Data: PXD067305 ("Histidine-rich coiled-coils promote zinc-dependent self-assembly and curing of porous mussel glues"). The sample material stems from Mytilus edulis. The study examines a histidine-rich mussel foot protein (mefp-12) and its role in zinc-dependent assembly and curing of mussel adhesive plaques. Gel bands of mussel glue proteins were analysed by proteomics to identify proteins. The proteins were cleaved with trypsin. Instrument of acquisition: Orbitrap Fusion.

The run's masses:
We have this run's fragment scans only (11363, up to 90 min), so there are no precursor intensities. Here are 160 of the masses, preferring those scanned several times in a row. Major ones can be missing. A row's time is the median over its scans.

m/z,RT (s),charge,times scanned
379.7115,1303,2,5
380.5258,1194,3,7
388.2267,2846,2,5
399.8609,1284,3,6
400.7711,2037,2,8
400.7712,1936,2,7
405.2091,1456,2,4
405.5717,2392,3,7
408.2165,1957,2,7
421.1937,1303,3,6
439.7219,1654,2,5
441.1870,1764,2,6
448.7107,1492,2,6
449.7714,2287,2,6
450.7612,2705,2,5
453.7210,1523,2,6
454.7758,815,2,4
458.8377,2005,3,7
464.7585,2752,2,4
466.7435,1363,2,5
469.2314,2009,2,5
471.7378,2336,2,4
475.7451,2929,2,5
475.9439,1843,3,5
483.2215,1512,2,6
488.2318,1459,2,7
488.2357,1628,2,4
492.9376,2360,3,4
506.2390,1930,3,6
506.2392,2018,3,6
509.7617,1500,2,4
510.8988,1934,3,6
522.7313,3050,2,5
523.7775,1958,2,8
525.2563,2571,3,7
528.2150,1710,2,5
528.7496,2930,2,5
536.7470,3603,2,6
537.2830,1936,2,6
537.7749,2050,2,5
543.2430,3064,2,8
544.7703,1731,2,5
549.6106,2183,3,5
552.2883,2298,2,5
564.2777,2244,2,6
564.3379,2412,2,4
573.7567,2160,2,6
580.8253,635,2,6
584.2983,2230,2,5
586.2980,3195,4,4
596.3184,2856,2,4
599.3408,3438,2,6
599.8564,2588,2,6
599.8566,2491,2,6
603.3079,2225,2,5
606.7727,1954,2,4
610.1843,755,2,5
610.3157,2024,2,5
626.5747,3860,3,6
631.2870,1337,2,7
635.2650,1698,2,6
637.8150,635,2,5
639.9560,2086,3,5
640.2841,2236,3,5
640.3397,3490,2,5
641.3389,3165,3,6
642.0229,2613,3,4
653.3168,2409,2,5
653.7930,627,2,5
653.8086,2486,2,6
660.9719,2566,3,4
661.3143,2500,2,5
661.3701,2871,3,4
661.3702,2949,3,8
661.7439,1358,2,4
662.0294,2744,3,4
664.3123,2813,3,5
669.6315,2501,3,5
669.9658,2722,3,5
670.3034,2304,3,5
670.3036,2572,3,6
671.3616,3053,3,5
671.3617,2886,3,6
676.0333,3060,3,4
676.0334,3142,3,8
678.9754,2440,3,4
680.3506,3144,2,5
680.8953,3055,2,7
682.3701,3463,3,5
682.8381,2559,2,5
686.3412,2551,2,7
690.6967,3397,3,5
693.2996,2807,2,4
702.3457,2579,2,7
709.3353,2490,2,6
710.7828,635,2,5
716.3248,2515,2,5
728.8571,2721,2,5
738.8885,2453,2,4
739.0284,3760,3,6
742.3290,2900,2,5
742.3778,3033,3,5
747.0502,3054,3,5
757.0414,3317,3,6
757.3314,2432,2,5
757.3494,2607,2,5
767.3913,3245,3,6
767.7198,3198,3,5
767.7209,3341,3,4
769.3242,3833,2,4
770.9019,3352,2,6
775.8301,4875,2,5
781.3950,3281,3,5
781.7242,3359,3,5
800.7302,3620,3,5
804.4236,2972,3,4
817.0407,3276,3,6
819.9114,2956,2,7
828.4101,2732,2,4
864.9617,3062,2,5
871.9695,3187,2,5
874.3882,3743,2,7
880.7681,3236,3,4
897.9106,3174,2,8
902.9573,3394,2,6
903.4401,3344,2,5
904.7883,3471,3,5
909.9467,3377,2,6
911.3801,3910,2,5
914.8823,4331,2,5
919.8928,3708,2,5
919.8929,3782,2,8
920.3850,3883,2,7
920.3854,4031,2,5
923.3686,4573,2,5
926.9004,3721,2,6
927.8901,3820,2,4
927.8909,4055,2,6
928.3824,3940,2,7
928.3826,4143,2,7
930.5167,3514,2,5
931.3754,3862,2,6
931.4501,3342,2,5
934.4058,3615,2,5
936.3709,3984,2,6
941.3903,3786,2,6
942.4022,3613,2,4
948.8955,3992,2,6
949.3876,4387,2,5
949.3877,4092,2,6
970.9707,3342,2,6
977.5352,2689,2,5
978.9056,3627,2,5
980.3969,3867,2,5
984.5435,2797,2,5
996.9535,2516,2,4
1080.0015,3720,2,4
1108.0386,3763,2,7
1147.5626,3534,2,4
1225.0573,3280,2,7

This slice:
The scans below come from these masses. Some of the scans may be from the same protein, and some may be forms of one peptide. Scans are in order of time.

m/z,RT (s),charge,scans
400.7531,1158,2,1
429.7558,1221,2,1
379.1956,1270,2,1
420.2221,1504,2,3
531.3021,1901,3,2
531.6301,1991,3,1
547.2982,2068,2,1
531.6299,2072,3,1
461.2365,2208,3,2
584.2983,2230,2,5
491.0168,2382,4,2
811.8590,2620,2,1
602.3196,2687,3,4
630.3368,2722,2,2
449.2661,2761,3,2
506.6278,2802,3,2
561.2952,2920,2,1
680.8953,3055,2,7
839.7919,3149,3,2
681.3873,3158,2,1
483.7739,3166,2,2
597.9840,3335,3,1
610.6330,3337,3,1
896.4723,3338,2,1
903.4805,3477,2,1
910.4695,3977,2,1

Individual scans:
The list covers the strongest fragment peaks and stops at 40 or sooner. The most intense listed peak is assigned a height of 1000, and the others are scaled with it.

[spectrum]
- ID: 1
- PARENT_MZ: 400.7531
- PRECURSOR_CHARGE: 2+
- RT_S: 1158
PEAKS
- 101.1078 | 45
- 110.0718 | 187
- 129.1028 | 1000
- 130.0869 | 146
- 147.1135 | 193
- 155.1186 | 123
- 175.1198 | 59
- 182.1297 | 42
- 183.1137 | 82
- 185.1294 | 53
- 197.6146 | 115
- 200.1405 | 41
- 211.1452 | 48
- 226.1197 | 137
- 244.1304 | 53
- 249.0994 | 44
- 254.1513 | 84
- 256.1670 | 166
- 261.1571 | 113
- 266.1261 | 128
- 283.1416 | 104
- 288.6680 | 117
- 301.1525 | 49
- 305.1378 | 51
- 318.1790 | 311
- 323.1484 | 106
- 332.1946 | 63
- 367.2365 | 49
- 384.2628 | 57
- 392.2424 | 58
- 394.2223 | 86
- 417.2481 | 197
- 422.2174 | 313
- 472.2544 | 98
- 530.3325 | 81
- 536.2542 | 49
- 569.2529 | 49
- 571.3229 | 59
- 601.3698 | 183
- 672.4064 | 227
First choice: KAALVGNK
ID confidence: confident
Ions assigned: 101.1078 (a1) | 129.1028 (y1-18) | 130.0869 (y1-17) | 147.1135 (y1) | 182.1297 (b2-18) | 183.1137 (b2-17) | 200.1405 (b2) | 244.1304 (y2-17) | 254.1513 (b3-17) | 256.1670 (int. AAL) | 261.1571 (y2) | 301.1525 (y3-17) | 318.1790 (y3) | 367.2365 (b4-17) | 384.2628 (b4) | 392.2424 (precursor-17^2) | 417.2481 (y4) | 530.3325 (y5) | 601.3698 (y6) | 672.4064 (y7)

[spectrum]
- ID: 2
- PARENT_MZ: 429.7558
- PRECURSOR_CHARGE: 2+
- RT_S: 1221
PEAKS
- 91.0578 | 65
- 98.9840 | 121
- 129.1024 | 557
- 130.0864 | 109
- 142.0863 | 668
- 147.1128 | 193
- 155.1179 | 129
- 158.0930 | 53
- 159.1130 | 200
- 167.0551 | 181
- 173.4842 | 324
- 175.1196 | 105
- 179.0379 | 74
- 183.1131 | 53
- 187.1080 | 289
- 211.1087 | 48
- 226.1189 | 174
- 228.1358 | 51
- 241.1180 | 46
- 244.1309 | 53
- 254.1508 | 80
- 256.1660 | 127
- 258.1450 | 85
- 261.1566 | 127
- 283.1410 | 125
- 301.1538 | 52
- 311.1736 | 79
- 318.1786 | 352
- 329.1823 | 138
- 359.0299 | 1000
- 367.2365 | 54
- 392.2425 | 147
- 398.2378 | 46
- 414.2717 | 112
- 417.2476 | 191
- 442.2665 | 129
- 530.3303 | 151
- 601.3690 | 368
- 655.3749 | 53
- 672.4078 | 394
Relative to scan 1, this peptide measures about 58.01 Da heavier. The peaks in common include that scan's y1, y2, y3, y4, y5, y6 and y7. Shifted by that mass: that scan's b2 to 258.1450, b4 to 442.2665.
First choice: K[Carboxymethyl]AALVGNK
ID confidence: leaning
Ions assigned: 129.1024 (y1-18) | 130.0864 (y1-17) | 147.1128 (y1) | 159.1130 (a1) | 241.1180 (b2-17) | 244.1309 (y2-17) | 256.1660 (int. AAL) | 258.1450 (b2) | 261.1566 (y2) | 301.1538 (y3-17) | 311.1736 (b3-18) | 318.1786 (y3) | 329.1823 (b3) | 414.2717 (a4) | 417.2476 (y4) | 442.2665 (b4) | 530.3303 (y5) | 601.3690 (y6) | 655.3749 (y7-17) | 672.4078 (y7)

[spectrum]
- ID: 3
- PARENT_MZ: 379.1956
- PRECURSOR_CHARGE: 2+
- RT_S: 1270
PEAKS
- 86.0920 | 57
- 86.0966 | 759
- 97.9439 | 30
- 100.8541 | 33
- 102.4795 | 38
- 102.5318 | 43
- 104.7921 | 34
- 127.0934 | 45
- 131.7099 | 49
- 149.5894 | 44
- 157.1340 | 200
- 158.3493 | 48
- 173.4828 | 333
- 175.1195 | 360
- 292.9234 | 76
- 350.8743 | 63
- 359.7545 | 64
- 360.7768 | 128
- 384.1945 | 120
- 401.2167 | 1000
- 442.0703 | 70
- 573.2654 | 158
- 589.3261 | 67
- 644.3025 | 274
First choice: IAGDPER
ID confidence: fairly confident
Ions assigned: 86.0966 (imm L/I) | 157.1340 (a2) | 175.1195 (y1) | 384.1945 (y3-17) | 401.2167 (y3) | 573.2654 (y5) | 644.3025 (y6)

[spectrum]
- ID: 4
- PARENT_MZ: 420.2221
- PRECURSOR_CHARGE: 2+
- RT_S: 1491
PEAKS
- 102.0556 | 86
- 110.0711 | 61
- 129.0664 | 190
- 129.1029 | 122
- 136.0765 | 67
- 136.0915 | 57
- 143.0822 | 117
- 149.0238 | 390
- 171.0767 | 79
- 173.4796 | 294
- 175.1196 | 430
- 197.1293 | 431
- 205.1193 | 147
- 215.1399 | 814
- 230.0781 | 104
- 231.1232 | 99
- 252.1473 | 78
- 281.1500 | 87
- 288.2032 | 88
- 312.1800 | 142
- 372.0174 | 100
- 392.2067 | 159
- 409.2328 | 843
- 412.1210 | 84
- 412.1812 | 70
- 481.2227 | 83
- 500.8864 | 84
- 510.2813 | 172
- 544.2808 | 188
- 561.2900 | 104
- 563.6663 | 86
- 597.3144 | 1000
First choice: EISTPHR
ID confidence: confident
Ions assigned: 102.0556 (a1) | 110.0711 (imm H) | 175.1196 (y1) | 215.1399 (a2) | 312.1800 (y2) | 392.2067 (y3-17) | 409.2328 (y3) | 510.2813 (y4) | 597.3144 (y5)

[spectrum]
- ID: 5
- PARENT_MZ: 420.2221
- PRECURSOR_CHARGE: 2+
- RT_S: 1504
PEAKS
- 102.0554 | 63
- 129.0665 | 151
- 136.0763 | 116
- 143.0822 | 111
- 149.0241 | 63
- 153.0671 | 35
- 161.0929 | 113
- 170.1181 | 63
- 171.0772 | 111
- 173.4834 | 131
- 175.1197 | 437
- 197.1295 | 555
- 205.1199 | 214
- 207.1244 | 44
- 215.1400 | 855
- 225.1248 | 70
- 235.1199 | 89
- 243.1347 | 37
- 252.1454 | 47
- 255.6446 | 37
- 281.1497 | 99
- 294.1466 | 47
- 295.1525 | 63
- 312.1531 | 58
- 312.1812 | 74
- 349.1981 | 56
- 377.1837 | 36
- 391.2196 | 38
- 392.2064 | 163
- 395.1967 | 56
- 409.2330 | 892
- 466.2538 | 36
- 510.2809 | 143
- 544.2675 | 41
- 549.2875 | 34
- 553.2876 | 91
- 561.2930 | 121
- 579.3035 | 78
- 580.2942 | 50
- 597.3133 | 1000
The same precursor as scan 4 and at about the same time. The peaks in common include that scan's y1, y2, y3, y4 and y5.
First choice: EISTPHR
ID confidence: confident
Ions assigned: 102.0554 (a1) | 175.1197 (y1) | 207.1244 (int. PH-28) | 215.1400 (a2) | 225.1248 (b2-18) | 235.1199 (int. PH) | 243.1347 (b2) | 255.6446 (y4^2) | 295.1525 (y2-17) | 312.1531 (b3-18) | 312.1812 (y2) | 391.2196 (y3-18) | 392.2064 (y3-17) | 409.2330 (y3) | 510.2809 (y4) | 579.3035 (y5-18) | 597.3133 (y5)

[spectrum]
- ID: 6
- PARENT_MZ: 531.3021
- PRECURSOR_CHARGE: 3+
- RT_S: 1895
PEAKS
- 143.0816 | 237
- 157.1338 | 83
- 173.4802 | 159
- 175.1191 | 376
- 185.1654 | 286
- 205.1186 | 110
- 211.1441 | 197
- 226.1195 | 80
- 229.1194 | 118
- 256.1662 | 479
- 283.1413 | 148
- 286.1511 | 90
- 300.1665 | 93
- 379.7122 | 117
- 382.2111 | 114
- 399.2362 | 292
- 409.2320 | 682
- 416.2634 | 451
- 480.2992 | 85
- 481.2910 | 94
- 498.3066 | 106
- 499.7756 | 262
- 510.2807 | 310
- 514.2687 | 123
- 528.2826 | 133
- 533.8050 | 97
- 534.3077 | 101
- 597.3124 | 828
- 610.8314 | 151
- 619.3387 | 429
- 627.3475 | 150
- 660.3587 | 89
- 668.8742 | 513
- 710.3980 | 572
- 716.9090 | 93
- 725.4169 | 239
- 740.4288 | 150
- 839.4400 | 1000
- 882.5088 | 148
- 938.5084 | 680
Relative to scan 4, this peptide measures about 752.45 Da heavier. Recurring here: that scan's y1, y3, y4 and y5.
First choice: AALVGNKVEISTPHR
ID confidence: confident
Ions assigned: 143.0816 (b2) | 175.1191 (y1) | 205.1186 (y3^2) | 229.1194 (int. VE) | 256.1662 (b3) | 300.1665 (int. GNK) | 399.2362 (int. VGNK) | 409.2320 (y3) | 510.2807 (y4) | 533.8050 (y9^2) | 534.3077 (y9^2 13C) | 597.3124 (y5) | 610.8314 (y11-17^2) | 619.3387 (y11^2) | 660.3587 (y12-17^2) | 668.8742 (y12^2) | 710.3980 (y6) | 716.9090 (y13-17^2) | 725.4169 (y13^2) | 839.4400 (y7) | 882.5088 (b9) | 938.5084 (y8)

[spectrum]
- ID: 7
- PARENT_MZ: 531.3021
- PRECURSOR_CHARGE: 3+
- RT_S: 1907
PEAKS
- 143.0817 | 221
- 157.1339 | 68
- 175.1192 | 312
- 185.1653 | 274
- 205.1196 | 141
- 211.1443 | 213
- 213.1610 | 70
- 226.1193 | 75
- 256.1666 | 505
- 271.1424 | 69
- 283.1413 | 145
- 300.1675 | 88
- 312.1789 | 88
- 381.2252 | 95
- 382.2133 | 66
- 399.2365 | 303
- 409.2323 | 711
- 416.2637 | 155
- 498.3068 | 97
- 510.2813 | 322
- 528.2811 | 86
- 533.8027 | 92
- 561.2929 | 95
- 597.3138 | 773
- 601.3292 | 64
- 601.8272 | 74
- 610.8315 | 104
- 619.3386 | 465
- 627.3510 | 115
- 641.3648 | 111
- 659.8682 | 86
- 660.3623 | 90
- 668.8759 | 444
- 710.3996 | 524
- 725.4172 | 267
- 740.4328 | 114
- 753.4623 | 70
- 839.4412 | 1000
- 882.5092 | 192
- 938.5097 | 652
Same precursor as scan 6 and at about the same time. The peaks in common include scan 6's y5, y6, y7, y8, y9^2, y11^2, y12^2 and y13^2.
First choice: AALVGNKVEISTPHR
ID confidence: confident
Ions assigned: 143.0817 (b2) | 175.1192 (y1) | 185.1653 (int. LV-28) | 205.1196 (y3^2) | 213.1610 (int. LV) | 256.1666 (b3) | 271.1424 (int. VGN) | 300.1675 (int. GNK) | 312.1789 (y2) | 399.2365 (int. VGNK) | 409.2323 (y3) | 510.2813 (y4) | 533.8027 (y9^2) | 597.3138 (y5) | 610.8315 (y11-17^2) | 619.3386 (y11^2) | 659.8682 (y12-18^2) | 660.3623 (y12-17^2) | 668.8759 (y12^2) | 710.3996 (y6) | 725.4172 (y13^2) | 753.4623 (b8) | 839.4412 (y7) | 882.5092 (b9) | 938.5097 (y8)

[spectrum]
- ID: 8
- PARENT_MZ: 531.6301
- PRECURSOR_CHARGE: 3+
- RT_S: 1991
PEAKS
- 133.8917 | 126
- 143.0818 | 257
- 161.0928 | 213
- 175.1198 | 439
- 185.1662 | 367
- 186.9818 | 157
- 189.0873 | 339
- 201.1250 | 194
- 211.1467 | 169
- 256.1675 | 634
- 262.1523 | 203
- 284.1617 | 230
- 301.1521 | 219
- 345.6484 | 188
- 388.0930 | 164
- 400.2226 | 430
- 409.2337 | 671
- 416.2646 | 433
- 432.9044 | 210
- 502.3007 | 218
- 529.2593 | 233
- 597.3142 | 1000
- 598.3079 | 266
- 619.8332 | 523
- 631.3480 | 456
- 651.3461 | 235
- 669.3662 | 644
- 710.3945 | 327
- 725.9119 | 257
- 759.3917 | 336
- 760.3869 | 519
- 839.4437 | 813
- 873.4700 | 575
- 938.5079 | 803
Against scan 6, the neutral mass is about 0.98 Da heavier. The peaks in common include scan 6's b2, b3, y1, y3, y5, y6, y7 and y8. Shifted by that mass, divided by the ion's charge: scan 6's y11^2 to 619.8332, y12^2 to 669.3662, y13^2 to 725.9119.
First choice: AALVGN[Deamidated]KVEISTPHR
ID confidence: fairly confident
Ions assigned: 143.0818 (b2) | 161.0928 (int. ST-28) | 175.1198 (y1) | 189.0873 (int. ST) | 201.1250 (int. IS) | 256.1675 (b3) | 301.1521 (int. GN[Deamidated]K) | 400.2226 (int. VGN[Deamidated]K) | 409.2337 (y3) | 597.3142 (y5) | 619.8332 (y11^2) | 669.3662 (y12^2) | 710.3945 (y6) | 725.9119 (y13^2) | 839.4437 (y7) | 938.5079 (y8)

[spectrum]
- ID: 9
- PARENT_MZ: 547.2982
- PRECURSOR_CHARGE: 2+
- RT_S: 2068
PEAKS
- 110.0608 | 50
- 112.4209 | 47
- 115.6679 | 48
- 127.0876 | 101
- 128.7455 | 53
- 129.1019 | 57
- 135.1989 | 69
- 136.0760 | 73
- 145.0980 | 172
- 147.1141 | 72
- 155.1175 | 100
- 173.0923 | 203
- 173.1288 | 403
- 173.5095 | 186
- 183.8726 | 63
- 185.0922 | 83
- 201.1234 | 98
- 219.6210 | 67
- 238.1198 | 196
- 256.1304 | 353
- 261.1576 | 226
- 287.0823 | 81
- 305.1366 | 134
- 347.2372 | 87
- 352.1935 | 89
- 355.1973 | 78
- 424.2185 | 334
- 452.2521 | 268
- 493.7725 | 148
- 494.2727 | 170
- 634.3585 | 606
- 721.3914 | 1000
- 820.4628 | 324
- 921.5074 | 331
First choice: ATTVSPLYGGK
ID confidence: confident
Ions assigned: 129.1019 (y1-18) | 136.0760 (imm Y) | 145.0980 (a2) | 147.1141 (y1) | 173.0923 (b2) | 173.1288 (int. TV-28) | 185.0922 (int. SP) | 201.1234 (int. TV) | 256.1304 (b3-18) | 261.1576 (y3) | 352.1935 (y7-18^2) | 355.1973 (b4-18) | 424.2185 (y4) | 452.2521 (y9-18^2) | 634.3585 (y6) | 721.3914 (y7) | 820.4628 (y8) | 921.5074 (y9)

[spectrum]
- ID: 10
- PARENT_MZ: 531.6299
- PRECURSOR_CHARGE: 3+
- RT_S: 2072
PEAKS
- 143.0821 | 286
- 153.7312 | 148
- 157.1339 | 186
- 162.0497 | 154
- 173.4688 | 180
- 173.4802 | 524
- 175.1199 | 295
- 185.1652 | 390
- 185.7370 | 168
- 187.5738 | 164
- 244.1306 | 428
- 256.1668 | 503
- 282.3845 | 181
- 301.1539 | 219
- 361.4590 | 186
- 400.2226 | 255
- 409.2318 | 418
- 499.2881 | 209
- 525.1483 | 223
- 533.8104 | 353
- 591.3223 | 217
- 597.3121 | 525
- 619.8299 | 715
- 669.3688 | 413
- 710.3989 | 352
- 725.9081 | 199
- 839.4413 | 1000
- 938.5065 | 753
Same precursor as scan 8. The peaks in common include scan 8's y3, y5, y6, y7, y8, y11^2, y12^2 and y13^2.
First choice: AALVGN[Deamidated]KVEISTPHR
ID confidence: confident
Ions assigned: 143.0821 (b2) | 175.1199 (y1) | 244.1306 (int. N[Deamidated]K) | 256.1668 (b3) | 301.1539 (int. GN[Deamidated]K) | 400.2226 (int. VGN[Deamidated]K) | 409.2318 (y3) | 533.8104 (y9^2) | 591.3223 (y10^2) | 597.3121 (y5) | 619.8299 (y11^2) | 669.3688 (y12^2) | 710.3989 (y6) | 725.9081 (y13^2) | 839.4413 (y7) | 938.5065 (y8)

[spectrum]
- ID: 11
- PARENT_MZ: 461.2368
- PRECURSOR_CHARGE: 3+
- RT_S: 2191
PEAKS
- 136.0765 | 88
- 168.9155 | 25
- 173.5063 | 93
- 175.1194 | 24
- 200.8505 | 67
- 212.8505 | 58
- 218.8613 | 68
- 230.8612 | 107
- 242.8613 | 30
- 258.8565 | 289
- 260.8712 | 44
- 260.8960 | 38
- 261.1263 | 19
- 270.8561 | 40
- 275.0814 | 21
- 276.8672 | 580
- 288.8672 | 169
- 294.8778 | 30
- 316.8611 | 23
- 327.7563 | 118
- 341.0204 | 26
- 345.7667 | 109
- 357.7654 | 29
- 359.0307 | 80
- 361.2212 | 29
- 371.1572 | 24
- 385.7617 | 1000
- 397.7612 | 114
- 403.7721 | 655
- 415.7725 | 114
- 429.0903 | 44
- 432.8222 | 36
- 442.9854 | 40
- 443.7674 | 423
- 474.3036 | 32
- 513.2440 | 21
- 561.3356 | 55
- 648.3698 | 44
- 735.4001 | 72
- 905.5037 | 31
First choice: YPSEGLSSSLK[Carboxymethyl]R
ID confidence: tentative
Ions assigned: 136.0765 (imm Y) | 175.1194 (y1) | 261.1263 (b2) | 361.2212 (y2) | 474.3036 (y3) | 561.3356 (y4) | 648.3698 (y5) | 735.4001 (y6) | 905.5037 (y8)

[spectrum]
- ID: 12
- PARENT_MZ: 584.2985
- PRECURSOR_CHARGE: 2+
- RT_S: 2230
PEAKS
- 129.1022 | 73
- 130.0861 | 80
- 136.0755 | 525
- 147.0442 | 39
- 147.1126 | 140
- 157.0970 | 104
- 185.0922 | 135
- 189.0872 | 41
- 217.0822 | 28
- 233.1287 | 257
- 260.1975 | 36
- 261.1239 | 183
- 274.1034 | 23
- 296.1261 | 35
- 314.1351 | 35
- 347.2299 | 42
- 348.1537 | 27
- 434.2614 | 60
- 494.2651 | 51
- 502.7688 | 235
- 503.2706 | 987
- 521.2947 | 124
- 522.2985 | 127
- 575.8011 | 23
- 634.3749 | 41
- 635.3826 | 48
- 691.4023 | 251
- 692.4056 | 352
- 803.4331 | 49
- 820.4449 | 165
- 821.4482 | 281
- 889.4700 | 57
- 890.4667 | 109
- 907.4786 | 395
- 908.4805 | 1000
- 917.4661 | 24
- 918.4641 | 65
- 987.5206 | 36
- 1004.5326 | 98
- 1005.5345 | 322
First choice: YPSEGLSSSLK
ID confidence: confident
Ions assigned: 129.1022 (y1-18) | 130.0861 (y1-17) | 136.0755 (imm Y) | 147.1126 (y1) | 157.0970 (int. PS-28) | 185.0922 (int. PS) | 189.0872 (int. SE-28) | 217.0822 (int. SE) | 233.1287 (a2) | 260.1975 (y2) | 261.1239 (b2) | 274.1034 (int. SEG) | 296.1261 (int. PSE-18) | 314.1351 (int. PSE) | 347.2299 (y3) | 348.1537 (b3) | 434.2614 (y4) | 502.7688 (y10^2) | 521.2947 (y5) | 634.3749 (y6) | 691.4023 (y7) | 820.4449 (y8) | 889.4700 (y9-18) | 907.4786 (y9) | 1004.5326 (y10)

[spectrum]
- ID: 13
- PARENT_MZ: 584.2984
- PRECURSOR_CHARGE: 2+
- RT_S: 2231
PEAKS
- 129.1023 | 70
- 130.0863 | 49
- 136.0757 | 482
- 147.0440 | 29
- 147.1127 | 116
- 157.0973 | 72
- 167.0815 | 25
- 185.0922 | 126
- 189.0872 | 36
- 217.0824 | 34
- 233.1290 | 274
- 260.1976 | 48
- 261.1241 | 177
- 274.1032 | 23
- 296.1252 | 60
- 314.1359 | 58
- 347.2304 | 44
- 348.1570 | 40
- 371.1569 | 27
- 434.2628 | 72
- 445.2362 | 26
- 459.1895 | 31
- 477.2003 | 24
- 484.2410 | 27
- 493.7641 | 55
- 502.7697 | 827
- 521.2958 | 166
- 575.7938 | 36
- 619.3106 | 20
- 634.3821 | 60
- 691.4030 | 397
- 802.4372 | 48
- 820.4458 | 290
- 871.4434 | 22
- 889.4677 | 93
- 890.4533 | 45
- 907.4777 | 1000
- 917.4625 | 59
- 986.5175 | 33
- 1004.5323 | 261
The same precursor as scan 12 and at about the same time. Shared peaks include scan 12's y4, y5, y6, y7, y8, y9, y10 and y10^2.
First choice: YPSEGLSSSLK
ID confidence: confident
Ions assigned: 129.1023 (y1-18) | 130.0863 (y1-17) | 136.0757 (imm Y) | 147.1127 (y1) | 157.0973 (int. PS-28) | 167.0815 (int. PS-18) | 185.0922 (int. PS) | 189.0872 (int. SE-28) | 217.0824 (int. SE) | 233.1290 (a2) | 260.1976 (y2) | 261.1241 (b2) | 274.1032 (int. SEG) | 296.1252 (int. PSE-18) | 314.1359 (int. PSE) | 347.2304 (y3) | 348.1570 (b3) | 371.1569 (int. PSEG) | 434.2628 (y4) | 445.2362 (y9-18^2) | 459.1895 (b4-18) | 477.2003 (b4) | 484.2410 (int. PSEGL) | 493.7641 (y10-18^2) | 502.7697 (y10^2) | 521.2958 (y5) | 575.7938 (precursor-17^2) | 634.3821 (y6) | 691.4030 (y7) | 802.4372 (y8-18) | 820.4458 (y8) | 889.4677 (y9-18) | 890.4533 (y9-17) | 907.4777 (y9) | 986.5175 (y10-18) | 1004.5323 (y10)

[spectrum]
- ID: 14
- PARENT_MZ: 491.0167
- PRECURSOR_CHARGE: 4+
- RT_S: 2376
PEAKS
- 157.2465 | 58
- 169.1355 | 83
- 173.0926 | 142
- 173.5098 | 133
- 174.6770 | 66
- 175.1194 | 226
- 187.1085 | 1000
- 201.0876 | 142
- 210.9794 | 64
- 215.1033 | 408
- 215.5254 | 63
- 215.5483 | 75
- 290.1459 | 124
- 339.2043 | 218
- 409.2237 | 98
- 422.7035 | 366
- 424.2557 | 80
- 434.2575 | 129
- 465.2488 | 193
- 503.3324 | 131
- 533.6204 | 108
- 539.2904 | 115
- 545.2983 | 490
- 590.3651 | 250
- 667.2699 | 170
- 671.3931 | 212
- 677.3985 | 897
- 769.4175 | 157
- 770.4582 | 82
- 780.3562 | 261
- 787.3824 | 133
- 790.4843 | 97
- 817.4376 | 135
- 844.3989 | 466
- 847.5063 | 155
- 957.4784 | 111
First choice: DVIPGRYPSEGLSSSLKR
ID confidence: fairly confident
Ions assigned: 175.1194 (y1) | 187.1085 (a2) | 215.1033 (b2) | 339.2043 (y6^2) | 409.2237 (y15^4) | 424.2557 (y8^2) | 503.3324 (y4) | 545.2983 (y15^3) | 590.3651 (y5) | 677.3985 (y6) | 790.4843 (y7) | 817.4376 (y15^2) | 847.5063 (y8)

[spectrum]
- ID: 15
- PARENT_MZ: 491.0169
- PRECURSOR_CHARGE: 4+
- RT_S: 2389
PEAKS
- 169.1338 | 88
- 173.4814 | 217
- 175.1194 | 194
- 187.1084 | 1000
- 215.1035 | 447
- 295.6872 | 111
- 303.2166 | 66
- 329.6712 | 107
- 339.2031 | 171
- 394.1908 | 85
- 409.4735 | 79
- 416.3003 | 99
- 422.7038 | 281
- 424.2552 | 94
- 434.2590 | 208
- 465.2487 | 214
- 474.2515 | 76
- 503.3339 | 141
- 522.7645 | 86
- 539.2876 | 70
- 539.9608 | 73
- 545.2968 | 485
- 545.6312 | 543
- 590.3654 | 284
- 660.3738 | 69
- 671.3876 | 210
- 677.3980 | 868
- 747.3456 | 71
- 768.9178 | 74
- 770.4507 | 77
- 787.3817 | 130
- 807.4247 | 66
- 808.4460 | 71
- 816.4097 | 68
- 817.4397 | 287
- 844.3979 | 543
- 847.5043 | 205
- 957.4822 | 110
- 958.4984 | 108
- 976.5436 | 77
The same precursor as scan 14 and at about the same time. Recurring here: scan 14's y4, y5, y6, y6^2, y8, y8^2, y15^2 and y15^3.
First choice: DVIPGRYPSEGLSSSLKR
ID confidence: confident
Ions assigned: 175.1194 (y1) | 187.1084 (a2) | 215.1035 (b2) | 295.6872 (y5^2) | 303.2166 (y2) | 339.2031 (y6^2) | 416.3003 (y3) | 424.2552 (y8^2) | 474.2515 (int. PGRY) | 503.3339 (y4) | 545.2968 (y15^3) | 545.6312 (y15^3 13C) | 590.3654 (y5) | 660.3738 (y6-17) | 677.3980 (y6) | 768.9178 (y14^2) | 817.4397 (y15^2) | 847.5043 (y8) | 976.5436 (y9)

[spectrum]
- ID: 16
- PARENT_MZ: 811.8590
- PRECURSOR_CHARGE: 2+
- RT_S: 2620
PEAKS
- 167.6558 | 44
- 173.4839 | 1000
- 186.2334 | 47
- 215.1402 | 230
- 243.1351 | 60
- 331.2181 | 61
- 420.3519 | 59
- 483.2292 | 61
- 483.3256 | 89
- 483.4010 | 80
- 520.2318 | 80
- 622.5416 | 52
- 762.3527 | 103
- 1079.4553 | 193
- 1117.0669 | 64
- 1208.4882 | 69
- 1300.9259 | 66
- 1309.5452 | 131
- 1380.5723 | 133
First choice: ELATEC[Carboxymethyl]GVELDEEK
ID confidence: fairly confident
Ions assigned: 215.1402 (a2) | 243.1351 (b2) | 520.2318 (y4) | 762.3527 (y6) | 1079.4553 (y9) | 1208.4882 (y10) | 1309.5452 (y11) | 1380.5723 (y12)

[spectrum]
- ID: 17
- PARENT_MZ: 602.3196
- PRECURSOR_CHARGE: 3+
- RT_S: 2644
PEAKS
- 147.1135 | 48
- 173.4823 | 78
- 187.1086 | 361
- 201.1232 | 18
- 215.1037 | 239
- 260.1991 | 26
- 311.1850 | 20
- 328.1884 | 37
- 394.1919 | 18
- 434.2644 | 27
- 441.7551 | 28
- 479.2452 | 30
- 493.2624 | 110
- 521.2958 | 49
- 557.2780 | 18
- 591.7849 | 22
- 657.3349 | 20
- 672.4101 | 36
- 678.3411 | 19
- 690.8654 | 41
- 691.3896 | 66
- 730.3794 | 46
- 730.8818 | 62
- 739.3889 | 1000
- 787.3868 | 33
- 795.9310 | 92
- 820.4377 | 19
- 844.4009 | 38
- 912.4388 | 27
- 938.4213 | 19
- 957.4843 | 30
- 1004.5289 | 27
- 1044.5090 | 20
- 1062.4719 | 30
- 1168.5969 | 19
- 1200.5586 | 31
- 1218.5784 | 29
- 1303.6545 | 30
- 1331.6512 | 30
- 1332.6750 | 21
Relative to scan 14, the neutral mass is about 156.10 Da lighter. Shared peaks include that scan's b2. Moved by the same mass, divided by the ion's charge: scan 14's y5 to 434.2644 (y4 here), y6 to 521.2958 (y5 here), y15^2 to 739.3889 (y14^2 here).
First choice: DVIPGRYPSEGLSSSLK
ID confidence: confident
Ions assigned: 147.1135 (y1) | 187.1086 (a2) | 201.1232 (int. LS) | 215.1037 (b2) | 260.1991 (y2) | 311.1850 (int. PGR) | 328.1884 (b3) | 434.2644 (y4) | 493.2624 (b9^2) | 521.2958 (y5) | 690.8654 (y13^2) | 730.3794 (y14-18^2) | 730.8818 (y14-17^2) | 739.3889 (y14^2) | 795.9310 (y15^2) | 820.4377 (y8) | 1004.5289 (y10)

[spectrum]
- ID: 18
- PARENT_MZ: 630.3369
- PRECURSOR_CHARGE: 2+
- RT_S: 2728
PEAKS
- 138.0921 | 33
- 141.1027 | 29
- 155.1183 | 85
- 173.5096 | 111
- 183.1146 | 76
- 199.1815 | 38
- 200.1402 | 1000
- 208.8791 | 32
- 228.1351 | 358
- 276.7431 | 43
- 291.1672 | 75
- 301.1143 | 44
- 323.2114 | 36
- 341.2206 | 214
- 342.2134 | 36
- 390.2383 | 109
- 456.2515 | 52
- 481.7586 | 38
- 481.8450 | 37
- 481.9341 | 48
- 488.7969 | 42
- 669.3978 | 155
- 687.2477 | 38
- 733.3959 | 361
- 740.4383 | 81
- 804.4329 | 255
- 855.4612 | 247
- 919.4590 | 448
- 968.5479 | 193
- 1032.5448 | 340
First choice: NLLDAPM[Oxidation]VVGSK
ID confidence: confident
Ions assigned: 200.1402 (a2) | 228.1351 (b2) | 291.1672 (y3) | 323.2114 (b3-18) | 341.2206 (b3) | 390.2383 (y4) | 456.2515 (b4) | 669.3978 (y7-64) | 733.3959 (y7) | 740.4383 (y8-64) | 804.4329 (y8) | 855.4612 (y9-64) | 919.4590 (y9) | 968.5479 (y10-64) | 1032.5448 (y10)

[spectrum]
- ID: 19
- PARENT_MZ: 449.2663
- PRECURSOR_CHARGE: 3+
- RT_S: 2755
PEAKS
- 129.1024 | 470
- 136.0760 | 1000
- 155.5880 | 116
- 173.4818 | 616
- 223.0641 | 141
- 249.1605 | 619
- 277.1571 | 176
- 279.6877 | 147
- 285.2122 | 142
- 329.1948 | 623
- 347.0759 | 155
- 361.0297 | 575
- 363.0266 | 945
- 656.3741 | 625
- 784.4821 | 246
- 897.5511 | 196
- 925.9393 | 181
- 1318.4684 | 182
First choice: YLATLKDVIPGR
ID confidence: fairly confident
Ions assigned: 136.0760 (imm Y) | 249.1605 (a2) | 277.1571 (b2) | 329.1948 (y3) | 656.3741 (y6) | 784.4821 (y7) | 897.5511 (y8)

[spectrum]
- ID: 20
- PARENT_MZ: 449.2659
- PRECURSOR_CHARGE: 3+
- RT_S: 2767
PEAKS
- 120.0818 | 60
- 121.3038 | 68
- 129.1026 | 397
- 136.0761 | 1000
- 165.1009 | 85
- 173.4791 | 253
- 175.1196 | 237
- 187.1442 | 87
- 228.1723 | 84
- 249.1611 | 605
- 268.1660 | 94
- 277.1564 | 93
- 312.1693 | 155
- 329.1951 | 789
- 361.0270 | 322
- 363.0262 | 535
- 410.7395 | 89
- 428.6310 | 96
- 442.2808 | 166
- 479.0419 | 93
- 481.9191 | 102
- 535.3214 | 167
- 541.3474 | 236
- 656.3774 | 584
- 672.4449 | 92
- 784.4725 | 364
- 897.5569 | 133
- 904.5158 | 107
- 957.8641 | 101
The same precursor as scan 19 and at about the same time. Shared peaks include scan 19's b2, y3, y6, y7 and y8.
First choice: YLATLKDVIPGR
ID confidence: confident
Ions assigned: 136.0761 (imm Y) | 165.1009 (y3^2) | 175.1196 (y1) | 249.1611 (a2) | 268.1660 (int. IPG) | 277.1564 (b2) | 312.1693 (y3-17) | 329.1951 (y3) | 442.2808 (y4) | 535.3214 (y10^2) | 541.3474 (y5) | 656.3774 (y6) | 784.4725 (y7) | 897.5569 (y8) | 904.5158 (b8)

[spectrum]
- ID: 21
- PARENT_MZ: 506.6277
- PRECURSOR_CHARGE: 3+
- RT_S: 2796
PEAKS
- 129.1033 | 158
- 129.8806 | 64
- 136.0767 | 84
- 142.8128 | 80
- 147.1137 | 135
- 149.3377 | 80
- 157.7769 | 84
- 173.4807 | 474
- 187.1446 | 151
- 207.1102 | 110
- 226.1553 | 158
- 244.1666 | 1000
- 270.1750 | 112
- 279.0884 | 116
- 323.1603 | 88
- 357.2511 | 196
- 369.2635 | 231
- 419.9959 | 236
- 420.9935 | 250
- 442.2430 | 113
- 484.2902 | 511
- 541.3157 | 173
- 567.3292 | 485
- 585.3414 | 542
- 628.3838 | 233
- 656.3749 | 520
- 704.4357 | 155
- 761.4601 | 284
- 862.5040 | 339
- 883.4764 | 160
First choice: RVIN[Deamidated]TATGSFLLPK
ID confidence: confident
Ions assigned: 129.1033 (y1-18) | 147.1137 (y1) | 226.1553 (y2-18) | 244.1666 (y2) | 357.2511 (y3) | 369.2635 (b3) | 484.2902 (b4) | 567.3292 (b5-18) | 585.3414 (b5) | 628.3838 (a6) | 656.3749 (b6) | 704.4357 (y6) | 761.4601 (y7) | 862.5040 (y8)

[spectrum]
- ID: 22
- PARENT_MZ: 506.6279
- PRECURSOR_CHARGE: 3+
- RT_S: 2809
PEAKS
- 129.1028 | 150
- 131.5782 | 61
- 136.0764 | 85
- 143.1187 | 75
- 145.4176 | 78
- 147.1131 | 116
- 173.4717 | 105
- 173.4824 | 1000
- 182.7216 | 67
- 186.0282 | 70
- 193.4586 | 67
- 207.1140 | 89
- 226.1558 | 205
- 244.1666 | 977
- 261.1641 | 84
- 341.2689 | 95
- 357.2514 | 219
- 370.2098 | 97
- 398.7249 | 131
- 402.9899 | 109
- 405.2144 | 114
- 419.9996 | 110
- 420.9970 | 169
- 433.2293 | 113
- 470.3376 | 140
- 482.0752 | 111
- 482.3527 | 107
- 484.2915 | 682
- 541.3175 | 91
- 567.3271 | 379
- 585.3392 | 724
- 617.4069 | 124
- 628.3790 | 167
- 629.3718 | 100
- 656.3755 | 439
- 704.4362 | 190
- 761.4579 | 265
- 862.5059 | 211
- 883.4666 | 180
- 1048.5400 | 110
Same precursor as scan 21 and at about the same time. Recurring here: scan 21's b5, b6, y1, y2, y3, y6, y7 and y8.
First choice: RVIN[Deamidated]TATGSFLLPK
ID confidence: confident
Ions assigned: 129.1028 (y1-18) | 147.1131 (y1) | 226.1558 (y2-18) | 244.1666 (y2) | 341.2689 (a3) | 357.2514 (y3) | 370.2098 (b7-18^2) | 398.7249 (b8-18^2) | 405.2144 (int. GSFL) | 470.3376 (y4) | 484.2915 (b4) | 567.3271 (b5-18) | 585.3392 (b5) | 617.4069 (y5) | 628.3790 (a6) | 656.3755 (b6) | 704.4362 (y6) | 761.4579 (y7) | 862.5059 (y8) | 883.4666 (b9-18) | 1048.5400 (b10)

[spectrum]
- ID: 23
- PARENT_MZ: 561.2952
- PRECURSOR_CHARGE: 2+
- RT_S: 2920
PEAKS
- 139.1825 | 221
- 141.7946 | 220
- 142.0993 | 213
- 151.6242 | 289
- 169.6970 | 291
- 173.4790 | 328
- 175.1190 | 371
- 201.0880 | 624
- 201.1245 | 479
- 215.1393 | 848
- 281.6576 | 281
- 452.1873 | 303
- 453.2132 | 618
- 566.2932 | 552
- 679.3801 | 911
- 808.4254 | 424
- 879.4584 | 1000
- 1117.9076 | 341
First choice: EIAEILYDR
ID confidence: confident
Ions assigned: 175.1190 (y1) | 201.0880 (int. AE) | 215.1393 (a2) | 453.2132 (y3) | 566.2932 (y4) | 679.3801 (y5) | 808.4254 (y6) | 879.4584 (y7)

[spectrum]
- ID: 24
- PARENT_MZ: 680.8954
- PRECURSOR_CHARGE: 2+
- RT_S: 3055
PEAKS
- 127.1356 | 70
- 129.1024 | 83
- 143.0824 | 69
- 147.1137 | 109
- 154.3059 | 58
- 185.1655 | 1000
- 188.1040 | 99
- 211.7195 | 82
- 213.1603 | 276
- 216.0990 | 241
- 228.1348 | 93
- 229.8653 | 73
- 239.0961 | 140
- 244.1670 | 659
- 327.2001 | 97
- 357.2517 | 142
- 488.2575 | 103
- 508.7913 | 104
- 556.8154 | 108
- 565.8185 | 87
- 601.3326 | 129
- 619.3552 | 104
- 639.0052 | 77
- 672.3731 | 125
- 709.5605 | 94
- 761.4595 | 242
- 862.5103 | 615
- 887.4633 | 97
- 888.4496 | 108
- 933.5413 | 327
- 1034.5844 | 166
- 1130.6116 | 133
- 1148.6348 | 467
Against scan 21, this peptide measures about 157.09 Da lighter. Recurring here: scan 21's y1, y2, y3, y7 and y8. Shifted by that mass: scan 21's b4 to 327.2001 (b3 here).
First choice: VINTATGSFLLPK
ID confidence: confident
Ions assigned: 129.1024 (y1-18) | 147.1137 (y1) | 185.1655 (a2) | 188.1040 (int. NT-28) | 213.1603 (b2) | 216.0990 (int. NT) | 228.1348 (int. IN) | 244.1670 (y2) | 327.2001 (b3) | 357.2517 (y3) | 508.7913 (y10-18^2) | 565.8185 (y11-18^2) | 761.4595 (y7) | 862.5103 (y8) | 933.5413 (y9) | 1034.5844 (y10) | 1148.6348 (y11)

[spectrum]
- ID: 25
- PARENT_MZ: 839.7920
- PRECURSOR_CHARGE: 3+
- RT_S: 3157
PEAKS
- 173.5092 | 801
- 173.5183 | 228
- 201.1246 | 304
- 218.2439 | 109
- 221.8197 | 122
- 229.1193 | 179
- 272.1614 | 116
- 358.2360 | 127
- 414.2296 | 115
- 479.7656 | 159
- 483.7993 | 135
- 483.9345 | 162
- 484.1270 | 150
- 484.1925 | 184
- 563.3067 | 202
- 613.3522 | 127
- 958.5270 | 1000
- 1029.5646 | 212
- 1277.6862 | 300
First choice: VETGIIKPGM[Oxidation]VVTFAPANISTEVK
ID confidence: fairly confident
Ions assigned: 201.1246 (a2) | 229.1193 (b2) | 272.1614 (int. TGI) | 479.7656 (y9^2) | 563.3067 (y5) | 958.5270 (y9) | 1029.5646 (y10) | 1277.6862 (y12)

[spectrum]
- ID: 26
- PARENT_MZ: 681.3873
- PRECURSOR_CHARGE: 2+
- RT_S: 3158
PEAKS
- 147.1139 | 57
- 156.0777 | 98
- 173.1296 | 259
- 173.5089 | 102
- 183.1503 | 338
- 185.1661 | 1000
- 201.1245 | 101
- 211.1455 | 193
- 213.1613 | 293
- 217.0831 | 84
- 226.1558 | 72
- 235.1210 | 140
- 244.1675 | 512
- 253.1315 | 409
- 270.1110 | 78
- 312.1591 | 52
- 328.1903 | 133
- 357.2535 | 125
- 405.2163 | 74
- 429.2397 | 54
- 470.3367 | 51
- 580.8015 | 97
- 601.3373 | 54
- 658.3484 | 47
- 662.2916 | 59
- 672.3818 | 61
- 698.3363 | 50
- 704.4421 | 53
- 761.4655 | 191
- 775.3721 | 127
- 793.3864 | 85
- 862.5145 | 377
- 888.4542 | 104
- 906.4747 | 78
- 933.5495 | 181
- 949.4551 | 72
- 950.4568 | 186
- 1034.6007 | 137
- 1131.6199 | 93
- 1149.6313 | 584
Compared with scan 24, this peptide measures about 0.98 Da heavier. Shared peaks include scan 24's b2, y1, y2, y3, y7, y8, y9 and y10. Moved by the same mass: that scan's b3 to 328.1903, y11 to 1149.6313.
First choice: VIN[Deamidated]TATGSFLLPK
ID confidence: confident
Ions assigned: 147.1139 (y1) | 183.1503 (int. LP-28) | 185.1661 (a2) | 211.1455 (int. LP) | 213.1613 (b2) | 217.0831 (int. N[Deamidated]T) | 226.1558 (y2-18) | 244.1675 (y2) | 328.1903 (b3) | 357.2535 (y3) | 405.2163 (int. GSFL) | 429.2397 (b4) | 470.3367 (y4) | 658.3484 (b7) | 672.3818 (precursor-18^2) | 704.4421 (y6) | 761.4655 (y7) | 862.5145 (y8) | 933.5495 (y9) | 1034.6007 (y10) | 1131.6199 (y11-18) | 1149.6313 (y11)

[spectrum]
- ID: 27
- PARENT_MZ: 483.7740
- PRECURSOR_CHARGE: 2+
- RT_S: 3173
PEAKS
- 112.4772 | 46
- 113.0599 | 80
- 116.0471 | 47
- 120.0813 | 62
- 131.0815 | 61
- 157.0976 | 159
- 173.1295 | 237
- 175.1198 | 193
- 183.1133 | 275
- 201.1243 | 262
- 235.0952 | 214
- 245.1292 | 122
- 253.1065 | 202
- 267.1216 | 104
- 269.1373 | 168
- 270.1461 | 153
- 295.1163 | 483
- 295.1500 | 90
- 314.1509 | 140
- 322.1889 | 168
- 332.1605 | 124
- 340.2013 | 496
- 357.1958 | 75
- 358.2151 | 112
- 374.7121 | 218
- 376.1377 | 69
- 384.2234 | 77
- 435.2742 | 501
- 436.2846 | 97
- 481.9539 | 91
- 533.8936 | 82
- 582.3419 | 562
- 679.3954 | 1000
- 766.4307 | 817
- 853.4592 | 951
First choice: ISSPFLFR
ID confidence: confident
Ions assigned: 120.0813 (imm F) | 173.1295 (a2) | 175.1198 (y1) | 183.1133 (b2-18) | 201.1243 (b2) | 245.1292 (int. PF) | 270.1461 (b3-18) | 314.1509 (int. SPF-18) | 322.1889 (y2) | 332.1605 (int. SPF) | 340.2013 (y5^2) | 358.2151 (int. PFL) | 374.7121 (y6-18^2) | 435.2742 (y3) | 582.3419 (y4) | 679.3954 (y5) | 766.4307 (y6) | 853.4592 (y7)

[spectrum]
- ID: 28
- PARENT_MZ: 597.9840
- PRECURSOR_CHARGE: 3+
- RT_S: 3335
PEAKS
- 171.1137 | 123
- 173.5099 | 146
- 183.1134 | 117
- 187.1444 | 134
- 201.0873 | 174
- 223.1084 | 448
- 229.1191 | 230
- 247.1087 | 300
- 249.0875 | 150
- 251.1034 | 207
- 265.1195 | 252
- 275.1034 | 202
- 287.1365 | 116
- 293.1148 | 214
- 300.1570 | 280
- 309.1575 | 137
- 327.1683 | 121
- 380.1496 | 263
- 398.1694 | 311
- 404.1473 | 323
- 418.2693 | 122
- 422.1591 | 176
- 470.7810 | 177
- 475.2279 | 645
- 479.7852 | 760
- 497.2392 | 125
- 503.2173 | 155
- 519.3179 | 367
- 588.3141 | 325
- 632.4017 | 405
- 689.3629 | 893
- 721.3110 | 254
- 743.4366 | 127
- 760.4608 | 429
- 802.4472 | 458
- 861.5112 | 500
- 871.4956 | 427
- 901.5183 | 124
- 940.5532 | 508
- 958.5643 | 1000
First choice: EYEVEAIPTQITTGLK
ID confidence: confident
Ions assigned: 171.1137 (int. GL) | 201.0873 (int. EA) | 229.1191 (int. EV) | 265.1195 (a2) | 275.1034 (b2-18) | 293.1148 (b2) | 300.1570 (int. VEA) | 309.1575 (int. PTQ-18) | 327.1683 (int. PTQ) | 404.1473 (b3-18) | 418.2693 (y4) | 422.1591 (b3) | 470.7810 (y9-18^2) | 479.7852 (y9^2) | 503.2173 (b4-18) | 519.3179 (y5) | 632.4017 (y6) | 721.3110 (b6) | 743.4366 (y7-17) | 760.4608 (y7) | 861.5112 (y8) | 940.5532 (y9-18) | 958.5643 (y9)

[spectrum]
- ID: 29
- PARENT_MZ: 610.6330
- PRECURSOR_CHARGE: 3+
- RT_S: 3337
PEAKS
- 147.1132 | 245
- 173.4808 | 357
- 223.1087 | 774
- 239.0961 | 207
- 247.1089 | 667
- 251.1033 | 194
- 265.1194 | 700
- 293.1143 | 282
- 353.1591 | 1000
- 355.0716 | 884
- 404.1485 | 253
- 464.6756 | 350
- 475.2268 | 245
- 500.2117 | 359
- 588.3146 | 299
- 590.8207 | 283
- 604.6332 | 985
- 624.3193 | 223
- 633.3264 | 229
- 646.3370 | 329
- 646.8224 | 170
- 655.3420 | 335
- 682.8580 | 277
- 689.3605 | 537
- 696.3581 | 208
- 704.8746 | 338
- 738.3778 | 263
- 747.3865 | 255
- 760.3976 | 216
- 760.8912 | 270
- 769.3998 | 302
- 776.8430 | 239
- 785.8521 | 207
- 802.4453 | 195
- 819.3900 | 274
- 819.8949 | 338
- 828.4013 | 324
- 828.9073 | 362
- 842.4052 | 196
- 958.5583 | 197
First choice: unassigned

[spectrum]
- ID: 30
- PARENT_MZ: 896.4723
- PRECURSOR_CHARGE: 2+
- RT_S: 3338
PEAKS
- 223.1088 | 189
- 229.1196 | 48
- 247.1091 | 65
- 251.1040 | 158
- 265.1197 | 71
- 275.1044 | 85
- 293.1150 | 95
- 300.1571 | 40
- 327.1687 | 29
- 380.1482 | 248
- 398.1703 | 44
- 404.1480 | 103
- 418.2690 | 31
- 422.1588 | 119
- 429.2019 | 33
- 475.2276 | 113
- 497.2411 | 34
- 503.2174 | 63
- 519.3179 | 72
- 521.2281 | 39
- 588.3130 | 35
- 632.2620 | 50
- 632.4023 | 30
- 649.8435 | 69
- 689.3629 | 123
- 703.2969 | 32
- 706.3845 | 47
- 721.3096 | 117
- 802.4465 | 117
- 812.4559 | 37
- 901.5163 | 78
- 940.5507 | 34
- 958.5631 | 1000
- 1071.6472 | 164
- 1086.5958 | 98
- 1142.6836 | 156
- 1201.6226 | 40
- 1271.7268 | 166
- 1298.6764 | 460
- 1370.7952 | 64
Same neutral mass as scan 28, at another charge and at about the same time. Shared peaks include that scan's b2, b3, b6, y4, y5, y6 and y9.
First choice: EYEVEAIPTQITTGLK
ID confidence: confident
Ions assigned: 229.1196 (int. EV) | 265.1197 (a2) | 275.1044 (b2-18) | 293.1150 (b2) | 300.1571 (int. VEA) | 327.1687 (int. PTQ) | 404.1480 (b3-18) | 418.2690 (y4) | 422.1588 (b3) | 429.2019 (int. EVEA) | 503.2174 (b4-18) | 519.3179 (y5) | 521.2281 (b4) | 632.2620 (b5-18) | 632.4023 (y6) | 703.2969 (b6-18) | 721.3096 (b6) | 940.5507 (y9-18) | 958.5631 (y9) | 1071.6472 (y10) | 1142.6836 (y11) | 1271.7268 (y12) | 1370.7952 (y13)

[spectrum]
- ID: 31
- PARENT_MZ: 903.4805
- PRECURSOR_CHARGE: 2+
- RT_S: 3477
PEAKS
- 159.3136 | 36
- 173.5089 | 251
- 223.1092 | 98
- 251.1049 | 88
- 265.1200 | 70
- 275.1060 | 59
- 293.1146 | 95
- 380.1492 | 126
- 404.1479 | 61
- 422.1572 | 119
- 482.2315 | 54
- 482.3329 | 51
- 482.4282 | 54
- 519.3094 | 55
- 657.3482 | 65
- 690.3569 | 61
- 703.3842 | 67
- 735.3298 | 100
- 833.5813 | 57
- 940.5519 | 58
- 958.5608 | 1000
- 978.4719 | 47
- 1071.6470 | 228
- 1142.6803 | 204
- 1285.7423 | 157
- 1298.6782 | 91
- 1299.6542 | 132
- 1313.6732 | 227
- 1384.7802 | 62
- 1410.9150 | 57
First choice: EYEVE[Methyl]AIPTQITTGLK
ID confidence: tentative
Ions assigned: 265.1200 (a2) | 275.1060 (b2-18) | 293.1146 (b2) | 404.1479 (b3-18) | 422.1572 (b3) | 735.3298 (b6) | 940.5519 (y9-18) | 958.5608 (y9) | 1071.6470 (y10) | 1142.6803 (y11) | 1285.7423 (y12)

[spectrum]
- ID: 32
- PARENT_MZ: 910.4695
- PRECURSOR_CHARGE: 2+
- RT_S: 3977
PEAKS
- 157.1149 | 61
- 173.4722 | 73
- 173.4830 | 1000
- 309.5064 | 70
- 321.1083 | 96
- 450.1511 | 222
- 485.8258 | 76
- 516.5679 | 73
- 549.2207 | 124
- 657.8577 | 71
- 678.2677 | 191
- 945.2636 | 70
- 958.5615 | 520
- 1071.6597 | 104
First choice: [Formyl]-EYEVEAIPTQITTGLK
ID confidence: tentative
Ions assigned: 321.1083 (b2) | 450.1511 (b3) | 549.2207 (b4) | 678.2677 (b5) | 958.5615 (y9) | 1071.6597 (y10)

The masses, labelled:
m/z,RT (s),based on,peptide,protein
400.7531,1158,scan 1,KAALVGNK,Uncharacterized protein (A0A8S3QCA1)
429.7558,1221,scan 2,K[Carboxymethyl]AALVGNK (uncertain),"Uncharacterized protein (A0A8S3QCA1), if the peptide is right"
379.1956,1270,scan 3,IAGDPER,COL6A (A0A8S3UND7)
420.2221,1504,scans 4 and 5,EISTPHR,Uncharacterized protein (A0A8S3QCA1)
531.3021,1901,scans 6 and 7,AALVGNKVEISTPHR,Uncharacterized protein (A0A8S3QCA1)
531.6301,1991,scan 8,AALVGN[Deamidated]KVEISTPHR,Uncharacterized protein (A0A8S3QCA1)
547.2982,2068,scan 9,ATTVSPLYGGK,Uncharacterized protein (A0A8S3QCA1)
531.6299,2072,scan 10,AALVGN[Deamidated]KVEISTPHR,Uncharacterized protein (A0A8S3QCA1)
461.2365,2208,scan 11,YPSEGLSSSLK[Carboxymethyl]R (only a guess),"Uncharacterized protein (A0A8S3QCA1), if the peptide is right"
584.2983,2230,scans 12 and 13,YPSEGLSSSLK,Uncharacterized protein (A0A8S3QCA1)
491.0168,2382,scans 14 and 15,DVIPGRYPSEGLSSSLKR,Uncharacterized protein (A0A8S3QCA1)
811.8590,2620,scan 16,ELATEC[Carboxymethyl]GVELDEEK,Dolichyl-diphosphooligosaccharide--protein glycosyltransferase 48 kDa subunit (A0A8S3T8M1)
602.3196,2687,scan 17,DVIPGRYPSEGLSSSLK,Uncharacterized protein (A0A8S3QCA1)
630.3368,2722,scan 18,NLLDAPM[Oxidation]VVGSK,Dolichyl-diphosphooligosaccharide--protein glycosyltransferase 48 kDa subunit (A0A8S3T8M1)
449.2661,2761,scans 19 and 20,YLATLKDVIPGR,Uncharacterized protein (A0A8S3QCA1)
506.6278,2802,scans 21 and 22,RVIN[Deamidated]TATGSFLLPK,Uncharacterized protein (A0A8S3QCA1)
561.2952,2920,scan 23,EIAEILYDR,COL6A (A0A8S3UND7)
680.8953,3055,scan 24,VINTATGSFLLPK,Uncharacterized protein (A0A8S3QCA1)
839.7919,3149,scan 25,VETGIIKPGM[Oxidation]VVTFAPANISTEVK,Elongation factor 1-alpha (D9IWS1)
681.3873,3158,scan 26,VIN[Deamidated]TATGSFLLPK,Uncharacterized protein (A0A8S3QCA1)
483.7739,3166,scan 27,ISSPFLFR,Dolichyl-diphosphooligosaccharide--protein glycosyltransferase 48 kDa subunit (A0A8S3T8M1)
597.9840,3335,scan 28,EYEVEAIPTQITTGLK,Uncharacterized protein (A0A8S3QCA1)
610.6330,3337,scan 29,unlabelled,-
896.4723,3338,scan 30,EYEVEAIPTQITTGLK,Uncharacterized protein (A0A8S3QCA1)
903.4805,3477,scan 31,EYEVE[Methyl]AIPTQITTGLK (only a guess),"Uncharacterized protein (A0A8S3QCA1), if the peptide is right"
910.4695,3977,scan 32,[Formyl]-EYEVEAIPTQITTGLK (only a guess),"Uncharacterized protein (A0A8S3QCA1), if the peptide is right"

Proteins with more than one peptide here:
- Scans 1, 4, 5, 6, 7, 8, 9, 10, 12, 13, 14, 15, 17, 19, 20, 21, 22, 24, 26, 28 and 30: 11 peptides of Uncharacterized protein (MEDL_7520, A0A8S3QCA1). These scans cover residues 743-756, 779-802, 807-822 and 843-869 of its 1031 residues. Scans 2, 11, 31 and 32 may belong here too.
- Scans 3 and 23: 2 peptides of COL6A (MEDL_55985, A0A8S3UND7). These scans cover residues 217-225 and 311-317 of its 360 residues.
- Scans 16, 18 and 27: 3 peptides of Dolichyl-diphosphooligosaccharide--protein glycosyltransferase 48 kDa subunit (MEDL_40754, A0A8S3T8M1). These scans cover residues 120-133 and 159-178 of its 437 residues.